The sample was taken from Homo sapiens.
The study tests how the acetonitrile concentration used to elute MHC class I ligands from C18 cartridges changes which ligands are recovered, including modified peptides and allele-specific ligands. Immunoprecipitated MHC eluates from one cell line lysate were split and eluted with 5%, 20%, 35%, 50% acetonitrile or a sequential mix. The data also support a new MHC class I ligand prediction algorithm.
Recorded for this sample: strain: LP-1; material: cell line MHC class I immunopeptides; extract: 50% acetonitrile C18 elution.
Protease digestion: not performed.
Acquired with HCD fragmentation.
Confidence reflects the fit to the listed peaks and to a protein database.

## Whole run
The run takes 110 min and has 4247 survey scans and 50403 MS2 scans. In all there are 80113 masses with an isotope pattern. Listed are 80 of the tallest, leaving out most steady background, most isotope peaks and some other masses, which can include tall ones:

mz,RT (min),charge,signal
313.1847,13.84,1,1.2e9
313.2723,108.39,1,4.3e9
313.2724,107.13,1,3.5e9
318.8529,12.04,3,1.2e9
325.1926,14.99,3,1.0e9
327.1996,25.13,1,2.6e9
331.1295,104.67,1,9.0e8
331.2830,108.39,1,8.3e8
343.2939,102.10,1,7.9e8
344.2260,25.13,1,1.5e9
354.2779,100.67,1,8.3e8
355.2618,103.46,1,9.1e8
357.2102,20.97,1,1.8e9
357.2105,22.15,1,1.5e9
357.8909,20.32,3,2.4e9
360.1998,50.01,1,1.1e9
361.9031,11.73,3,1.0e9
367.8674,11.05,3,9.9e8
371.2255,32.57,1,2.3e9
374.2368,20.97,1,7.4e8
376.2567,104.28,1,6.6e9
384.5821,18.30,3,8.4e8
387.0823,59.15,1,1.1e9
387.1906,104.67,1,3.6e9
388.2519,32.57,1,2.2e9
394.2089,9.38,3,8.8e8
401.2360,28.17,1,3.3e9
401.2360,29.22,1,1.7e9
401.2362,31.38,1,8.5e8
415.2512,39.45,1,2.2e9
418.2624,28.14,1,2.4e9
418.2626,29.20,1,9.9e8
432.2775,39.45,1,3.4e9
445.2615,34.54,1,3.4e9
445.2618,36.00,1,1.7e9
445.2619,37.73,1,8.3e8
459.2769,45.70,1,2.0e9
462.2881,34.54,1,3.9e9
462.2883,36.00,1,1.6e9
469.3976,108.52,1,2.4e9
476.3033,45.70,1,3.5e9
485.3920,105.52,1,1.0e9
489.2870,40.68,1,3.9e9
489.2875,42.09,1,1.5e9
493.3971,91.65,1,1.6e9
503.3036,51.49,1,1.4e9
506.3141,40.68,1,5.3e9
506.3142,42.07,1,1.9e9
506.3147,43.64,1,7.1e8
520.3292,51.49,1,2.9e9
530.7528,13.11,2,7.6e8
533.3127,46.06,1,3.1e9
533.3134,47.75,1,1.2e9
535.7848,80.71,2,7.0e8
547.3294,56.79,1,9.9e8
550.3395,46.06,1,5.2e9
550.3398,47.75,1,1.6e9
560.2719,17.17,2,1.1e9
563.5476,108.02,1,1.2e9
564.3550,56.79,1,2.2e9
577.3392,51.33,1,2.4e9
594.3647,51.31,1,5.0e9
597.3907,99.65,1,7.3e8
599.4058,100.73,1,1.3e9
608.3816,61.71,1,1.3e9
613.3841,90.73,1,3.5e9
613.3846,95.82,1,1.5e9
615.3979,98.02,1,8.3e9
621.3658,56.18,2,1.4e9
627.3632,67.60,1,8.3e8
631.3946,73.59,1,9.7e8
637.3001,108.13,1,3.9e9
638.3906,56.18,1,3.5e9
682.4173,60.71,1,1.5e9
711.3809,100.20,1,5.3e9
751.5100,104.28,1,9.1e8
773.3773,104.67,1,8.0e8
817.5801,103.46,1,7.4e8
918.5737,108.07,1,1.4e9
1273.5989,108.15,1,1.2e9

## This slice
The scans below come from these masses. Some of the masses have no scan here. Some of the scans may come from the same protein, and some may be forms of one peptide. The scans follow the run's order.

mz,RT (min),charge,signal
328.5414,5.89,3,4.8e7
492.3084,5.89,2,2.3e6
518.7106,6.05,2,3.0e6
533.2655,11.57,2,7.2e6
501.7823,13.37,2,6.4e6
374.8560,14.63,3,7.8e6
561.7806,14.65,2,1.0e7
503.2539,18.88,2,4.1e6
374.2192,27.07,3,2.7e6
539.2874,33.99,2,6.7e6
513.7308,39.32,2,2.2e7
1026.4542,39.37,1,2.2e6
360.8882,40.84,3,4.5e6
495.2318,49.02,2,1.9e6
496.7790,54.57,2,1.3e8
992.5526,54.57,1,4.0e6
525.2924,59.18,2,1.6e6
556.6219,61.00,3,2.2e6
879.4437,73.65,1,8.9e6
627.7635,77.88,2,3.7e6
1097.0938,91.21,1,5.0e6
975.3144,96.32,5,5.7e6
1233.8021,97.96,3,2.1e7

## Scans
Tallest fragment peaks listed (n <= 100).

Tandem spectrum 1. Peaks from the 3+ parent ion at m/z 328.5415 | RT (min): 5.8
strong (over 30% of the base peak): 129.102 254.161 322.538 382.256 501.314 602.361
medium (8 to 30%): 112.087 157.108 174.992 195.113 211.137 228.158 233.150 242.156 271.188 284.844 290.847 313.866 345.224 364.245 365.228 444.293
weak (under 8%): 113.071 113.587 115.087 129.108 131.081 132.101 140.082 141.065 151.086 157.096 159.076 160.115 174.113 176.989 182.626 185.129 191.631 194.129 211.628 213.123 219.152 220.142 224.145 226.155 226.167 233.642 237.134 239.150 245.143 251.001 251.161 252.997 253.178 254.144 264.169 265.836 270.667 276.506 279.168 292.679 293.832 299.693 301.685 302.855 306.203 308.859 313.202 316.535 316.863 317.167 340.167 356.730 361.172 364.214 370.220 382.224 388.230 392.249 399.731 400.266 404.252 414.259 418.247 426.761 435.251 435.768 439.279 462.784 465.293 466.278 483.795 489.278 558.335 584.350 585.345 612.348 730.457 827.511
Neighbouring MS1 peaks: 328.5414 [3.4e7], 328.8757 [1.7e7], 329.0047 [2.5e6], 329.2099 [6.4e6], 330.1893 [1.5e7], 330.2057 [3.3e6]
Assignment: RPKTGVRGL - very strong
Protein: Platelet-derived growth factor C (PDGFC, Q9NRA1)
Peak assignments:
- y_1, 132.10
- y_3, 345.22
- y_4, 444.29
- y_5, 501.31
- y_5++, 251.16
- y_6, 602.36
- y_6++, 301.69
- y_7, 730.46
- y_8, 827.51
- y_8++, 414.26
- y_8+++, 276.51
- b_2, 254.16
- b_3, 382.26
- b_3++, 191.63
- b_4++, 242.16
- b_5++, 270.67
- b_8++, 426.76
- y_6-H2O, 584.35
- y_6-H2O++, 292.68
- y_7-H2O++, 356.73
- b_2-NH3, 237.13
- b_3-H2O, 364.25
- b_3-NH3, 365.23
- b_3-H2O++, 182.63
- b_4-H2O, 465.29
- b_4-NH3, 466.28
- b_4-H2O++, 233.15
- b_4-NH3++, 233.64
- b_8-NH3++, 418.25
- a_2, 226.17
- precursor-H2O+++, 322.54
- int. GV-CO, 129.10
- int. TG-CO, 131.08
- int. TG-H2O, 141.07
- int. GV, 157.10
- int. TG, 159.08
- int. PK, 226.16
- int. GVRG, 370.22
- R-NH3 immonium, 112.09

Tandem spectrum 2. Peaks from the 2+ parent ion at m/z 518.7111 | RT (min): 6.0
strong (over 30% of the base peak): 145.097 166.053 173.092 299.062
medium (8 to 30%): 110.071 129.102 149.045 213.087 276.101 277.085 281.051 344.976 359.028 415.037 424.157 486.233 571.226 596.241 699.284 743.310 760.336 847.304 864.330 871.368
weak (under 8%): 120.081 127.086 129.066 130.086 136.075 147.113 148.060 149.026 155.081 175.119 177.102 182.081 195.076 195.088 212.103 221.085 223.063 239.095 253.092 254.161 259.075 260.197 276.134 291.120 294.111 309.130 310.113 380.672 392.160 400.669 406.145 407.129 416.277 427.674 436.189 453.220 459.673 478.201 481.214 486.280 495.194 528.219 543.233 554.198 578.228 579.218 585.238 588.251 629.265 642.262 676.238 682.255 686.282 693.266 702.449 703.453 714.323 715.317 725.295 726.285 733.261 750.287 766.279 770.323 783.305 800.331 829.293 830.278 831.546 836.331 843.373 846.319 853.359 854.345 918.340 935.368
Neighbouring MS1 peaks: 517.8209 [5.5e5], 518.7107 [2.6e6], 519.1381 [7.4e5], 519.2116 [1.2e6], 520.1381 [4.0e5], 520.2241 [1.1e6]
Assignment: TANGHDFQM(ox) - very strong
Protein: Proto-oncogene vav (VAV1, P15498)
Peak assignments:
- y_1, 166.05
- y_2, 294.11
- y_5, 693.27
- y_6, 750.29
- y_7, 864.33
- y_8, 935.37
- b_2, 173.09
- b_5, 481.21
- b_6, 596.24
- b_7, 743.31
- b_8, 871.37
- b_8++, 436.19
- y_2-H2O, 276.10
- y_2-NH3, 277.09
- y_3-NH3, 424.16
- y_5-CH4SO, 629.27
- y_5-NH3, 676.24
- y_6-NH3, 733.26
- y_7-CH4SO, 800.33
- y_7-H2O, 846.32
- y_7-NH3, 847.30
- y_8-NH3, 918.34
- y_8-NH3++, 459.67
- b_2-H2O, 155.08
- b_6-H2O, 578.23
- b_6-NH3, 579.22
- b_7-H2O, 725.30
- b_7-NH3, 726.29
- b_8-H2O, 853.36
- b_8-NH3, 854.35
- b_8-NH3++, 427.67
- a_2, 145.10
- a_5, 453.22
- a_7, 715.32
- a_8, 843.37
- int. GH, 195.09
- int. HD, 253.09
- int. FQ, 276.13
- int. NGH, 309.13
- int. GHD, 310.11
- int. HDFQ, 528.22
- H immonium, 110.07
- F immonium, 120.08

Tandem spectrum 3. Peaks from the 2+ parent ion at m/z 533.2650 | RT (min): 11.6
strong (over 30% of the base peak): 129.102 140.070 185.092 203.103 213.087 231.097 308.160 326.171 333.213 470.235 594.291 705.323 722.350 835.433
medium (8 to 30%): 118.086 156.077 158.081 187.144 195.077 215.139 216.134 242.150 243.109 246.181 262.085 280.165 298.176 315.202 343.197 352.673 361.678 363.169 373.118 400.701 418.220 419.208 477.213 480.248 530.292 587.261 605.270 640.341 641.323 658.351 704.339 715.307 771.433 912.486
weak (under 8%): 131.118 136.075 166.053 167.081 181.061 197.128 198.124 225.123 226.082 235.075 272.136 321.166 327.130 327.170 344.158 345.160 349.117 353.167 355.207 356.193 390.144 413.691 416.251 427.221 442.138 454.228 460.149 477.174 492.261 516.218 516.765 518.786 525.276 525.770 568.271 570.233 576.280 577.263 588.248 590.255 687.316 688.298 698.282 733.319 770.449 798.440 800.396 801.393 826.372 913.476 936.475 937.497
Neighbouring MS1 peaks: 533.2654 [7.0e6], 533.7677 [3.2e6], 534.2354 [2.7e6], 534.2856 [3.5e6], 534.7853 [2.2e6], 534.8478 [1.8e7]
Assignment: ETIQNM(ox)SKV - very strong
Protein: 26S proteasome non-ATPase regulatory subunit 11 (PSMD11, O00231)
Peak assignments:
- y_1, 118.09
- y_2, 246.18
- y_3, 333.21
- y_4, 480.25
- y_5, 594.29
- y_6, 722.35
- y_6++, 361.68
- y_7, 835.43
- y_7++, 418.22
- y_8, 936.48
- b_2, 231.10
- b_6, 733.32
- y_3-H2O, 315.20
- y_4-CH4SO, 416.25
- y_5-CH4SO, 530.29
- y_5-H2O, 576.28
- y_5-NH3, 577.26
- y_6-CH4SO, 658.35
- y_6-H2O, 704.34
- y_6-NH3, 705.32
- y_6-H2O++, 352.67
- y_6-NH3++, 353.17
- y_7-CH4SO, 771.43
- b_2-H2O, 213.09
- b_3-H2O, 326.17
- b_4-H2O, 454.23
- b_5-H2O, 568.27
- b_6-H2O, 715.31
- a_2, 203.10
- int. TI-CO, 187.14
- int. TI-H2O, 197.13
- int. SK-H2O, 198.12
- int. TI, 215.14
- int. SK, 216.13
- int. M(ox)S, 235.08
- int. IQ, 242.15
- int. QN, 243.11
- int. NM(ox), 262.09
- int. TIQ, 343.20
- int. M(ox)SK-H2O, 345.16
- int. NM(ox)S, 349.12
- int. IQN, 356.19
- int. M(ox)SK, 363.17
- int. QNM(ox), 390.14
- int. QNM(ox)S, 477.17
- int. NM(ox)SK, 477.21

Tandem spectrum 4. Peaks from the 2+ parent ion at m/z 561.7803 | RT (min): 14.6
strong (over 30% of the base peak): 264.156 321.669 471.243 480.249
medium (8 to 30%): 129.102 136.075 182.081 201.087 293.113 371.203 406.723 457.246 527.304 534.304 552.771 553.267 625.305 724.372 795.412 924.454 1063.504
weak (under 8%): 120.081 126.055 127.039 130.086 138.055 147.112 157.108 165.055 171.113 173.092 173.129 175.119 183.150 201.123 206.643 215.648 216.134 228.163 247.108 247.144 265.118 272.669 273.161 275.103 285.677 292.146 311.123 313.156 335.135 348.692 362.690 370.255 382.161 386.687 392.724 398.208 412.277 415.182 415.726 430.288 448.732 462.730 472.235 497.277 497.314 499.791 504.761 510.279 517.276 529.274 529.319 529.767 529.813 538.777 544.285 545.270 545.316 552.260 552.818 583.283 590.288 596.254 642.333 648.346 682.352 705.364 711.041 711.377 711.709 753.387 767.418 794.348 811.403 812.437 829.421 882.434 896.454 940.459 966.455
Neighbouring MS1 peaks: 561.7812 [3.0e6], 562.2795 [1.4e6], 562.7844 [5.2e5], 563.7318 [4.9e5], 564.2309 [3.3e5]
Assignment: RVRDDVAEY - very strong
Protein: Bystin (BYSL, Q13895)
Peak assignments:
- y_1, 182.08
- y_2, 311.12
- y_3, 382.16
- y_5, 596.25
- y_8, 966.46
- b_3, 412.28
- b_4, 527.30
- b_4++, 264.16
- b_5, 642.33
- b_5++, 321.67
- b_6++, 371.20
- b_7, 812.44
- b_7++, 406.72
- b_8++, 471.24
- y_2-H2O, 293.11
- b_4-NH3, 510.28
- b_5-NH3, 625.31
- b_5-NH3++, 313.16
- b_6-NH3, 724.37
- b_6-NH3++, 362.69
- b_7-NH3, 795.41
- b_7-NH3++, 398.21
- b_8-NH3, 924.45
- b_8-NH3++, 462.73
- precursor-H2O++, 552.77
- precursor-NH3++, 553.27
- int. VA, 171.11
- int. AE-CO, 173.09
- int. AE, 201.09
- int. DVAE, 415.18
- Y immonium, 136.08

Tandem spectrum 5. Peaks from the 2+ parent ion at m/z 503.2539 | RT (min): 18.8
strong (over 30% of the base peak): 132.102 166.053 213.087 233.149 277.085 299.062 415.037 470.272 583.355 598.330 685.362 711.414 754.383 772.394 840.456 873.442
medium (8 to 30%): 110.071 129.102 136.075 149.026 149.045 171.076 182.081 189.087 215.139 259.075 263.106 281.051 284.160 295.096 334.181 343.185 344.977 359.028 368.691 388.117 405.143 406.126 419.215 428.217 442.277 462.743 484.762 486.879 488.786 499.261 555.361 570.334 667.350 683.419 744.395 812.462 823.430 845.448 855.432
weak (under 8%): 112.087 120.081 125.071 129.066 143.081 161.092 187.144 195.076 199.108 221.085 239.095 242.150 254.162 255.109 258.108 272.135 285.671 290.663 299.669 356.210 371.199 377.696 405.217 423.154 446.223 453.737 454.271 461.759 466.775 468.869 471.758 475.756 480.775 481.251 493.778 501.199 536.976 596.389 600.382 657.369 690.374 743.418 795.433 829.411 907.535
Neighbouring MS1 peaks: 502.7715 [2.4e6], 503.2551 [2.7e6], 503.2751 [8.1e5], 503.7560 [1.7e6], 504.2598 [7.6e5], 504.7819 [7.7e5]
Assignment: DRVVIQEM(ox) - very strong
Protein: Replication factor C subunit 3 (RFC3, P40938)
Peak assignments:
- y_1, 166.05
- y_2, 295.10
- y_3, 423.15
- b_2, 272.14
- b_3, 371.20
- b_4, 470.27
- b_5, 583.36
- b_6, 711.41
- b_6++, 356.21
- b_7, 840.46
- y_2-H2O, 277.09
- y_3-H2O, 405.14
- y_3-NH3, 406.13
- y_7-NH3, 873.44
- b_2-NH3, 255.11
- b_7-NH3, 823.43
- a_4, 442.28
- a_5, 555.36
- a_6, 683.42
- a_7, 812.46
- R-NH3 immonium, 112.09

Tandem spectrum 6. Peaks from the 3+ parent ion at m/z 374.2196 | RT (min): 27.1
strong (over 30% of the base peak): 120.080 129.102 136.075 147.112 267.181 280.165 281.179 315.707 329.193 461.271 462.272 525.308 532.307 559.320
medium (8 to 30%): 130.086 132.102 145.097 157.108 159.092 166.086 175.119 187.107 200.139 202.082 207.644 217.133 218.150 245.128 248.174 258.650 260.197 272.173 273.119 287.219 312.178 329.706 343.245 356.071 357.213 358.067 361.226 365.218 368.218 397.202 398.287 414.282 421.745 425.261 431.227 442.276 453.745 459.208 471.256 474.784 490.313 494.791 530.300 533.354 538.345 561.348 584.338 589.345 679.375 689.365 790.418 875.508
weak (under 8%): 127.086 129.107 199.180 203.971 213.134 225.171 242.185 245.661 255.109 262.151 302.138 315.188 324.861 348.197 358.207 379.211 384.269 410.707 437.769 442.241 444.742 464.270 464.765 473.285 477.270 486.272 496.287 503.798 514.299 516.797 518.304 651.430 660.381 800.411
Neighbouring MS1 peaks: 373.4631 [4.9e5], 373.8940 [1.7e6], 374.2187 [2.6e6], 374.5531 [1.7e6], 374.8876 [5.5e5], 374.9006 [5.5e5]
Assignment: ATRIFASNLK - very strong
Protein: Bystin (BYSL, Q13895)
Peak assignments:
- y_1, 147.11
- y_2, 260.20
- y_4, 461.27
- y_5, 532.31
- y_6, 679.38
- y_8++, 474.78
- y_9++, 525.31
- b_3, 329.19
- b_4, 442.28
- b_5, 589.35
- b_6, 660.38
- b_8++, 431.23
- y_1-H2O, 129.10
- y_1-NH3, 130.09
- y_2-H2O, 242.19
- y_3-NH3, 357.21
- y_5-H2O, 514.30
- y_9-NH3++, 516.80
- a_2, 145.10
- a_4, 414.28
- a_5, 561.35
- precursor-H2O+++, 368.22
- int. ASN-H2O, 255.11
- int. ASN, 273.12
- int. TRIF, 518.30
- F immonium, 120.08
Looks chimeric with: DNKIIIIHR (3+, m/z 374.57): y_1 175.12, y_2 312.18, y_3 425.26, b_4 471.26, y_4 538.35, b_5 584.34, y_5 651.43

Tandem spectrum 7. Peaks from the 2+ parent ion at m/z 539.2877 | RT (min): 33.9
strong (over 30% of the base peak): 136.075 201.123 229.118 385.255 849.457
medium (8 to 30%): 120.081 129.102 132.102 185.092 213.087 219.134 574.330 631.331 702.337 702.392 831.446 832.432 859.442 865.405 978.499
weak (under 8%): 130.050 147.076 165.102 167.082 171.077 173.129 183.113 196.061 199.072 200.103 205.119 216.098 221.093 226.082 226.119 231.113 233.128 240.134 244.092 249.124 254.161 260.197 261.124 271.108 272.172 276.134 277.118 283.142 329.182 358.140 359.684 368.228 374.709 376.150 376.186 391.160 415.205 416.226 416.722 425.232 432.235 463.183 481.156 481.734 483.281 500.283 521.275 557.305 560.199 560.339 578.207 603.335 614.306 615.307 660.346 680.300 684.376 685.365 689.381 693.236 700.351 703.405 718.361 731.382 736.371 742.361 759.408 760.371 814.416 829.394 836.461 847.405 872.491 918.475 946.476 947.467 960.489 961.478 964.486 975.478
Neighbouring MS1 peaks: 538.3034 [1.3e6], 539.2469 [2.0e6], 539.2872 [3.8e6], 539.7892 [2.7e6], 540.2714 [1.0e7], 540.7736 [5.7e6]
Assignment: VEFQRAQSL - very strong
Protein: 26S proteasome non-ATPase regulatory subunit 11 (PSMD11, O00231)
Peak assignments:
- y_1, 132.10
- y_2, 219.13
- y_5, 574.33
- y_6, 702.39
- y_7, 849.46
- y_7++, 425.23
- y_8, 978.50
- b_2, 229.12
- b_3, 376.19
- b_5, 660.35
- b_6, 731.38
- b_7, 859.44
- b_8, 946.48
- y_3-H2O, 329.18
- y_5-NH3, 557.31
- y_6-H2O, 684.38
- y_6-NH3, 685.37
- y_7-H2O, 831.45
- y_7-NH3, 832.43
- y_7-H2O++, 416.23
- y_7-NH3++, 416.72
- y_8-H2O, 960.49
- y_8-NH3, 961.48
- a_2, 201.12
- a_8, 918.48
- int. AQ, 200.10
- int. QS, 216.10
- int. EF-CO, 249.12
- int. FQ, 276.13
- int. EF, 277.12
- int. FQR, 432.24
- F immonium, 120.08
Looks chimeric with: DPYSDDPRL (2+, m/z 539.25): b_2 213.09, b_3 376.15, y_3 385.26, b_4 463.18, y_4 500.28, b_5 578.21, y_5 615.31, b_6 693.24, y_6 702.34, y_7 865.41

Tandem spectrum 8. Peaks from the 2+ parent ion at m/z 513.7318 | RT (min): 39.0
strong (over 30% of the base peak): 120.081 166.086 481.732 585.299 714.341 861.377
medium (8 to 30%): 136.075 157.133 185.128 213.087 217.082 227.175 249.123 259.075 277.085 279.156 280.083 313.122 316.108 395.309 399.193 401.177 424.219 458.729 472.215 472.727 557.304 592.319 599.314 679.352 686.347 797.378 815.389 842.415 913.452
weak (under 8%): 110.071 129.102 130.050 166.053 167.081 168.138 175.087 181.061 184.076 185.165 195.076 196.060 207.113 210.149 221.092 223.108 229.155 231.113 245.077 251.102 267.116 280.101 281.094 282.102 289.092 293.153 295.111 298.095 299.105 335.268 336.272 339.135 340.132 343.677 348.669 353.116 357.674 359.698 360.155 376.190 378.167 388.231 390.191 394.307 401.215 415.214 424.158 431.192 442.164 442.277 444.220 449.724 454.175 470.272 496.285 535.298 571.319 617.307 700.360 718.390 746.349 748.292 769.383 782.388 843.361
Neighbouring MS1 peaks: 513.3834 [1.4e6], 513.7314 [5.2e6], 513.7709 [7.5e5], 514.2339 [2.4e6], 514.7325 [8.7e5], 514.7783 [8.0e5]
Assignment: DERAIEM(ox)F - very strong
Protein: Bystin (BYSL, Q13895)
Peak assignments:
- y_1, 166.09
- y_2, 313.12
- y_3, 442.16
- y_6, 782.39
- b_2, 245.08
- b_3, 401.18
- b_4, 472.22
- b_5, 585.30
- b_5++, 293.15
- b_6, 714.34
- b_6++, 357.67
- b_7, 861.38
- b_7++, 431.19
- y_2-CH4SO, 249.12
- y_2-H2O, 295.11
- y_3-CH4SO, 378.17
- y_3-H2O, 424.16
- y_6-CH4SO, 718.39
- b_6-H2O++, 348.67
- b_7-CH4SO, 797.38
- b_7-H2O, 843.36
- a_2, 217.08
- a_4, 444.22
- a_5, 557.30
- a_6, 686.35
- precursor-CH4SO++, 481.73
- int. ERAI, 470.27
- F immonium, 120.08

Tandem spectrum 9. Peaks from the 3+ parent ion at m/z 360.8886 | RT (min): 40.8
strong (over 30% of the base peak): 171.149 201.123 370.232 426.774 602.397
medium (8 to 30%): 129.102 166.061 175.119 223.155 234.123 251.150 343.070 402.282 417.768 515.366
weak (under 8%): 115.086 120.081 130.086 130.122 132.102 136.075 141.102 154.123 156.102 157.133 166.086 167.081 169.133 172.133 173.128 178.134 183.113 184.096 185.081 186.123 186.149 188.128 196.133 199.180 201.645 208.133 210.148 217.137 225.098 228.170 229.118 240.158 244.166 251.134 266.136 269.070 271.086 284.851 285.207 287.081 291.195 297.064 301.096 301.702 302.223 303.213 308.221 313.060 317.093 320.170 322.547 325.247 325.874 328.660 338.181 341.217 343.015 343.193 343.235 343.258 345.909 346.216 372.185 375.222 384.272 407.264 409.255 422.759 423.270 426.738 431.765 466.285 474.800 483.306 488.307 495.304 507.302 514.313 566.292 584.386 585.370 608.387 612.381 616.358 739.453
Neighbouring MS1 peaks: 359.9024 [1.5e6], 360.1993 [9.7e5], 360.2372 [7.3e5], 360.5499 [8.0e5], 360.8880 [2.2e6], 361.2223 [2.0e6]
Assignment: DILHSIVKR - very strong
Protein: 26S proteasome non-ATPase regulatory subunit 11 (PSMD11, O00231)
Peak assignments:
- y_1, 175.12
- y_2, 303.21
- y_3, 402.28
- y_3++, 201.65
- y_4, 515.37
- y_5, 602.40
- y_5++, 301.70
- y_6, 739.45
- y_6++, 370.23
- y_7++, 426.77
- y_7+++, 284.85
- y_8+++, 322.55
- b_2, 229.12
- b_5, 566.29
- y_3-H2O, 384.27
- y_5-H2O, 584.39
- y_5-NH3, 585.37
- y_7-H2O++, 417.77
- y_8-NH3++, 474.80
- a_2, 201.12
- int. LH-CO, 223.16
- int. HS, 225.10
- int. VK, 228.17
- int. LH, 251.15
- int. LHS-H2O, 320.17
- int. LHS, 338.18

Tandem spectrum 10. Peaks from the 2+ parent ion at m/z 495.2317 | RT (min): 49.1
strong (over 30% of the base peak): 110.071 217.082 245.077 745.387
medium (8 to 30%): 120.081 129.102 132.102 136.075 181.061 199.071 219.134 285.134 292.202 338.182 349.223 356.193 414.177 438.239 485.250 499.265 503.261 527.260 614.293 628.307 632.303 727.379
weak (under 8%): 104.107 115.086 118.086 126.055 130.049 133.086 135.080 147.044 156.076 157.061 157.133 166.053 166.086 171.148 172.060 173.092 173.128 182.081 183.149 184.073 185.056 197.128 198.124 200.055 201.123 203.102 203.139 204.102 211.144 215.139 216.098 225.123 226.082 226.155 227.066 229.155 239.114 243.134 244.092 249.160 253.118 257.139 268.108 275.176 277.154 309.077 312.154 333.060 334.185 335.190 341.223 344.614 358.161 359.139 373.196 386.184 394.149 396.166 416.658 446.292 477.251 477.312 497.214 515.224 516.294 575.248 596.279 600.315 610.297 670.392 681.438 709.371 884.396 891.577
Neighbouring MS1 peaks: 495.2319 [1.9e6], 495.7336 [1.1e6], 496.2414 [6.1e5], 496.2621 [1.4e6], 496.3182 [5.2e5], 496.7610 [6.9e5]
Assignment: DELEFHTV - strong
Protein: Ferredoxin-fold anticodon-binding domain-containing protein 1 (FDXACB1, Q9BRP7)
Peak assignments:
- y_1, 118.09
- y_2, 219.13
- y_3, 356.19
- y_4, 503.26
- y_5, 632.30
- y_6, 745.39
- y_6++, 373.20
- b_2, 245.08
- b_3, 358.16
- y_2-H2O, 201.12
- y_3-H2O, 338.18
- y_4-H2O, 485.25
- y_5-H2O, 614.29
- y_6-H2O, 727.38
- b_2-H2O, 227.07
- a_2, 217.08
- int. EL-CO, 215.14
- int. EL-H2O, 225.12
- int. HT, 239.11
- int. EL, 243.13
- int. FH-CO, 257.14
- int. FH, 285.13
- int. FHT, 386.18
- int. EFH-H2O, 396.17
- int. EFH, 414.18
- int. EFHT, 515.22
- int. LEFH, 527.26
- H immonium, 110.07
- F immonium, 120.08

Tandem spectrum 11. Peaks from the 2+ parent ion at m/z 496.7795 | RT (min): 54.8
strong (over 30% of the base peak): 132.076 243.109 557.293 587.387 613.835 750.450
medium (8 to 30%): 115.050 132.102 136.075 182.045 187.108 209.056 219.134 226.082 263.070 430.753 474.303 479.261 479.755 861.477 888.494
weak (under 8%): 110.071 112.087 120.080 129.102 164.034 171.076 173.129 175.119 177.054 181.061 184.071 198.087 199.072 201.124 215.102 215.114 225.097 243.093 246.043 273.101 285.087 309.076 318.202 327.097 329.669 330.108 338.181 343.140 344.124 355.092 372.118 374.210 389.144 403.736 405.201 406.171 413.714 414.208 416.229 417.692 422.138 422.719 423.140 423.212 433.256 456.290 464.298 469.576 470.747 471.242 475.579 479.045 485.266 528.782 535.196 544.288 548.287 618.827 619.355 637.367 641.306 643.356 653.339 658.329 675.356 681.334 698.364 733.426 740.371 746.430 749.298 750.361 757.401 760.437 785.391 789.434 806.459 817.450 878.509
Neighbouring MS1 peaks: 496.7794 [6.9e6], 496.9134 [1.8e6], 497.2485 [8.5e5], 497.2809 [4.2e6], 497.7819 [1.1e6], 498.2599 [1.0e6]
Assignment: NQYLRVSL - very strong
Protein: Cell cycle progression protein 1 (CCPG1, Q9ULG6)
Peak assignments:
- y_1, 132.10
- y_2, 219.13
- y_3, 318.20
- y_4, 474.30
- y_5, 587.39
- y_6, 750.45
- y_7, 878.51
- b_2, 243.11
- b_3, 406.17
- b_5, 675.36
- b_5++, 338.18
- y_2-H2O, 201.12
- y_4-H2O, 456.29
- y_6-NH3, 733.43
- y_7-NH3, 861.48
- y_7-H2O++, 430.75
- b_2-H2O, 225.10
- b_2-NH3, 226.08
- b_3-NH3, 389.14
- b_5-NH3, 658.33
- b_5-NH3++, 329.67
- b_6-NH3, 757.40
- b_7-NH3++, 422.72
- a_2, 215.11
- int. VS, 187.11
- int. YLR, 433.26
- R-NH3 immonium, 112.09
- Y immonium, 136.08

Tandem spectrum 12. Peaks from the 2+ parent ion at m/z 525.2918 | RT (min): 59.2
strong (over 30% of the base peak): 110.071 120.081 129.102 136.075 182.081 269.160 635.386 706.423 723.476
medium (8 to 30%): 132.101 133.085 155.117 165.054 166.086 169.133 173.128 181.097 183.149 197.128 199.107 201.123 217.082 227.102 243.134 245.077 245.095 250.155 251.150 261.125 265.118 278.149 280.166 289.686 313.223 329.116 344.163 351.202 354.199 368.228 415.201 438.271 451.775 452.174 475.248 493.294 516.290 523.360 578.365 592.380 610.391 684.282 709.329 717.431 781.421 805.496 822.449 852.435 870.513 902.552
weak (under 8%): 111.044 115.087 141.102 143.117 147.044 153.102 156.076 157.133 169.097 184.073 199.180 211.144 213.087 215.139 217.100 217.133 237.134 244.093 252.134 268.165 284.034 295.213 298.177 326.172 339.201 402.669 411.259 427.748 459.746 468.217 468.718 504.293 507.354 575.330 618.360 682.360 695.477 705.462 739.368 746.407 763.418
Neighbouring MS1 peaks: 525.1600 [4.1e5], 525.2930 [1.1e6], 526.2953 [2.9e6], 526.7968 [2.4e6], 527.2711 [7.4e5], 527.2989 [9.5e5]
Assignment: M(ox)PVAGPLVHL - very strong
Protein: Methylcrotonoyl-CoA carboxylase subunit alpha, mitochondrial (MCCC1, Q96RQ3)
Peak assignments:
- y_1, 132.10
- y_2, 269.16
- y_3, 368.23
- y_5, 578.37
- y_5++, 289.69
- y_6, 635.39
- y_7, 706.42
- y_8, 805.50
- y_9, 902.55
- y_9++, 451.78
- b_2, 245.10
- b_3, 344.16
- b_4, 415.20
- b_7, 682.36
- b_8, 781.42
- b_9++, 459.75
- y_2-H2O, 251.15
- b_2-CH4SO, 181.10
- b_3-CH4SO, 280.17
- b_4-CH4SO, 351.20
- b_7-CH4SO, 618.36
- b_8-CH4SO, 717.43
- b_8-H2O, 763.42
- a_2, 217.10
- precursor-CH4SO++, 493.29
- precursor-H2O++, 516.29
- int. PVA, 268.17
- int. AGPL, 339.20
- H immonium, 110.07

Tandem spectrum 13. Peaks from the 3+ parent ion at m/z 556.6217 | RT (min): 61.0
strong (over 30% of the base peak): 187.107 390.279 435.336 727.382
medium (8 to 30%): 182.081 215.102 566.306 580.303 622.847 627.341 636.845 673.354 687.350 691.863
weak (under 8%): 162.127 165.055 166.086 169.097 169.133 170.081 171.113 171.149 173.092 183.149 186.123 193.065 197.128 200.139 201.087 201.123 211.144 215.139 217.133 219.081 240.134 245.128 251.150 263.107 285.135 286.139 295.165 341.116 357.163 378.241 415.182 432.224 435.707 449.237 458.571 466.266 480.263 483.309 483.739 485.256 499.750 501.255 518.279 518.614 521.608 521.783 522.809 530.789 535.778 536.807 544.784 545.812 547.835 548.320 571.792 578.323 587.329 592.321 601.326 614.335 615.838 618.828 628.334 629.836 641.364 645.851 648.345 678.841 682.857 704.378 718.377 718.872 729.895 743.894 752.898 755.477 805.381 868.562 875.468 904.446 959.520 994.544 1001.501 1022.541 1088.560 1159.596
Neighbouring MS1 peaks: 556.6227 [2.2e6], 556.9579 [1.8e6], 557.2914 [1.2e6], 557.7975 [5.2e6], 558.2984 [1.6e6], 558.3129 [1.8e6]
Assignment: DVAEYKRLNFHLY - very strong
Protein: Bystin (BYSL, Q13895)
Peak assignments:
- y_1, 182.08
- y_2, 295.17
- y_3, 432.22
- y_8++, 545.81
- y_9++, 627.34
- y_10++, 691.86
- y_11++, 727.38
- y_11+++, 485.26
- y_12+++, 518.28
- b_2, 215.10
- b_3, 286.14
- b_4, 415.18
- b_11++, 687.35
- b_12++, 743.89
- y_10-H2O++, 682.86
- y_11-H2O++, 718.38
- y_11-NH3++, 718.87
- b_11-NH3++, 678.84
- a_2, 187.11
- int. VA, 171.11
- int. AE-CO, 173.09
- int. AE, 201.09
- int. HL, 251.15
- int. FH, 285.14
- y_12+++ isotope, 518.61

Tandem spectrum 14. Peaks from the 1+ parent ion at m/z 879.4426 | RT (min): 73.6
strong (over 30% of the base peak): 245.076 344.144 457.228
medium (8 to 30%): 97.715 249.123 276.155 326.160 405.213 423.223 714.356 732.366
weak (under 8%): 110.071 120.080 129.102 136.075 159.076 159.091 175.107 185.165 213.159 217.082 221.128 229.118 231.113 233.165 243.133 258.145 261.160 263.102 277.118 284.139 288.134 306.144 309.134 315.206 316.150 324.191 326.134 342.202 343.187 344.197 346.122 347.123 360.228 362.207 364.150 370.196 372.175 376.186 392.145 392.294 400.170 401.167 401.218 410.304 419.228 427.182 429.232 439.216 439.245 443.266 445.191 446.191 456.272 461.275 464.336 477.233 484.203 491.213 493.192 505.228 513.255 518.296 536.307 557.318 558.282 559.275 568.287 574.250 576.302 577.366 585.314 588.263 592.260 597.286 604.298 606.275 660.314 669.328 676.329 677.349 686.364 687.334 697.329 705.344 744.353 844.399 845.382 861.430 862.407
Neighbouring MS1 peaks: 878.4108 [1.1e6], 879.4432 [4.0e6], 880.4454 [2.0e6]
Assignment: DEVLFTGV - very strong
Protein: Sorting nexin-5 (SNX5, Q9Y5X3)
Peak assignments:
- y_2, 175.11
- y_3, 276.16
- y_4, 423.22
- y_5, 536.31
- b_2, 245.08
- b_3, 344.14
- b_4, 457.23
- b_5, 604.30
- b_6, 705.34
- y_3-H2O, 258.15
- y_4-H2O, 405.21
- y_5-H2O, 518.30
- b_4-H2O, 439.22
- b_6-H2O, 687.33
- b_7-H2O, 744.35
- a_2, 217.08
- a_3, 316.15
- a_4, 429.23
- a_5, 576.30
- a_6, 677.35
- precursor-H2O, 861.43
- int. TG, 159.08
- int. VL-CO, 185.17
- int. VL, 213.16
- int. FT-CO, 221.13
- int. EV, 229.12
- int. FT-H2O, 231.11
- int. LF-CO, 233.17
- int. FT, 249.12
- int. LF, 261.16
- int. FTG-H2O, 288.13
- int. FTG, 306.14
- int. EVL-H2O, 324.19
- int. EVL, 342.20
- int. LFT-H2O, 344.20
- int. VLF, 360.23
- int. LFT, 362.21
- int. LFTG, 419.23
- int. VLFT, 461.28
- F immonium, 120.08

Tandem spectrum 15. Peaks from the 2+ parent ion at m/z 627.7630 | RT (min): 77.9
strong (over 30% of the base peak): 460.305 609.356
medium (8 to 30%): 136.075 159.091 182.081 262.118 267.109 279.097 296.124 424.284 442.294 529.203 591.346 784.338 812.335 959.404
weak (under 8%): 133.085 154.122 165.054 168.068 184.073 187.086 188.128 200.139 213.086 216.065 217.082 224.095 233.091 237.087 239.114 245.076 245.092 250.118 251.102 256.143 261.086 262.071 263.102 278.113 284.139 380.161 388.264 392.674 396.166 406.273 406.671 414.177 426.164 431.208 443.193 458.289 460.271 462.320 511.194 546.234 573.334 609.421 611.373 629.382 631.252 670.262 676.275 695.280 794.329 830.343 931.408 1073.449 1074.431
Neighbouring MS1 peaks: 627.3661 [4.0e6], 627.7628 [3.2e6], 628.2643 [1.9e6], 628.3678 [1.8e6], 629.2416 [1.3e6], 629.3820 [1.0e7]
Assignment: HEFDPWFNY - very strong
Protein: Dolichyl-diphosphooligosaccharide--protein glycosyltransferase subunit STT3B (STT3B, Q8TCJ2)
Peak assignments:
- y_1, 182.08
- y_2, 296.12
- y_3, 443.19
- b_2, 267.11
- b_3, 414.18
- b_4, 529.20
- b_6, 812.34
- b_6++, 406.67
- b_7, 959.40
- b_8, 1073.45
- y_2-H2O, 278.11
- y_2-NH3, 279.10
- y_3-NH3, 426.16
- b_3-H2O, 396.17
- b_4-H2O, 511.19
- b_6-H2O, 794.33
- a_2, 239.11
- a_6, 784.34
- a_7, 931.41
- int. PWF, 431.21
- int. FDPW, 546.23
- Y immonium, 136.08
- W immonium, 159.09

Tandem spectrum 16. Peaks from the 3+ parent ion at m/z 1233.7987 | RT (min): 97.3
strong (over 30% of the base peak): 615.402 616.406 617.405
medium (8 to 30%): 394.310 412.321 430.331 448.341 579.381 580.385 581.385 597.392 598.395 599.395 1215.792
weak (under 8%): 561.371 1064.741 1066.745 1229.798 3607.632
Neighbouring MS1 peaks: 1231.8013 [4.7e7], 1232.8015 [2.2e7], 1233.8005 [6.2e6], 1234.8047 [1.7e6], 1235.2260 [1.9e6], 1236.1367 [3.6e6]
Assignment: not identified

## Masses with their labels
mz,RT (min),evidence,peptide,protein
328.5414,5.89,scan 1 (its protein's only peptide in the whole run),RPKTGVRGL,PDGFC (rests on one peptide)
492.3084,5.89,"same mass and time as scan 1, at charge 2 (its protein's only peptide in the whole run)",RPKTGVRGL,PDGFC (rests on one peptide)
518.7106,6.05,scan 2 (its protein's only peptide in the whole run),TANGHDFQM(ox),VAV1 (rests on one peptide)
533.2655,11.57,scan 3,ETIQNM(ox)SKV,PSMD11
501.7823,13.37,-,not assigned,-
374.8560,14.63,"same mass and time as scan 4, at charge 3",RVRDDVAEY,BYSL
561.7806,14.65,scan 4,RVRDDVAEY,BYSL
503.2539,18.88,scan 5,DRVVIQEM(ox),RFC3
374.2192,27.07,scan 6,ATRIFASNLK,BYSL
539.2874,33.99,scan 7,VEFQRAQSL,PSMD11
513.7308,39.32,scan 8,DERAIEM(ox)F,BYSL
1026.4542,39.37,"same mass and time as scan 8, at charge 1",DERAIEM(ox)F,BYSL
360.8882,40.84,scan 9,DILHSIVKR,PSMD11
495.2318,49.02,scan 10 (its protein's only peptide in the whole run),DELEFHTV,FDXACB1 (rests on one peptide)
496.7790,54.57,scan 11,NQYLRVSL,CCPG1
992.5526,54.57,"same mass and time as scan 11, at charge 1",NQYLRVSL,CCPG1
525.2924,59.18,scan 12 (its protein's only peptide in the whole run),M(ox)PVAGPLVHL,MCCC1 (rests on one peptide)
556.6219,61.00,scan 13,DVAEYKRLNFHLY,BYSL
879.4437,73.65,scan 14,DEVLFTGV,SNX5
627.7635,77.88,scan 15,HEFDPWFNY,STT3B
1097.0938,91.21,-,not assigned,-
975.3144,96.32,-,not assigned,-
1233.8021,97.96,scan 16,not assigned,-

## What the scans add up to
- Scans 3, 7 and 9: 3 peptides of 26S proteasome non-ATPase regulatory subunit 11 (PSMD11, O00231). These scans cover residues 7-15, 25-33 and 402-410 of its 422 residues.
- Scans 4, 6, 8 and 13: 4 peptides of Bystin (BYSL, Q13895). These scans cover residues 129-136, 233-242 and 257-273 of its 437 residues.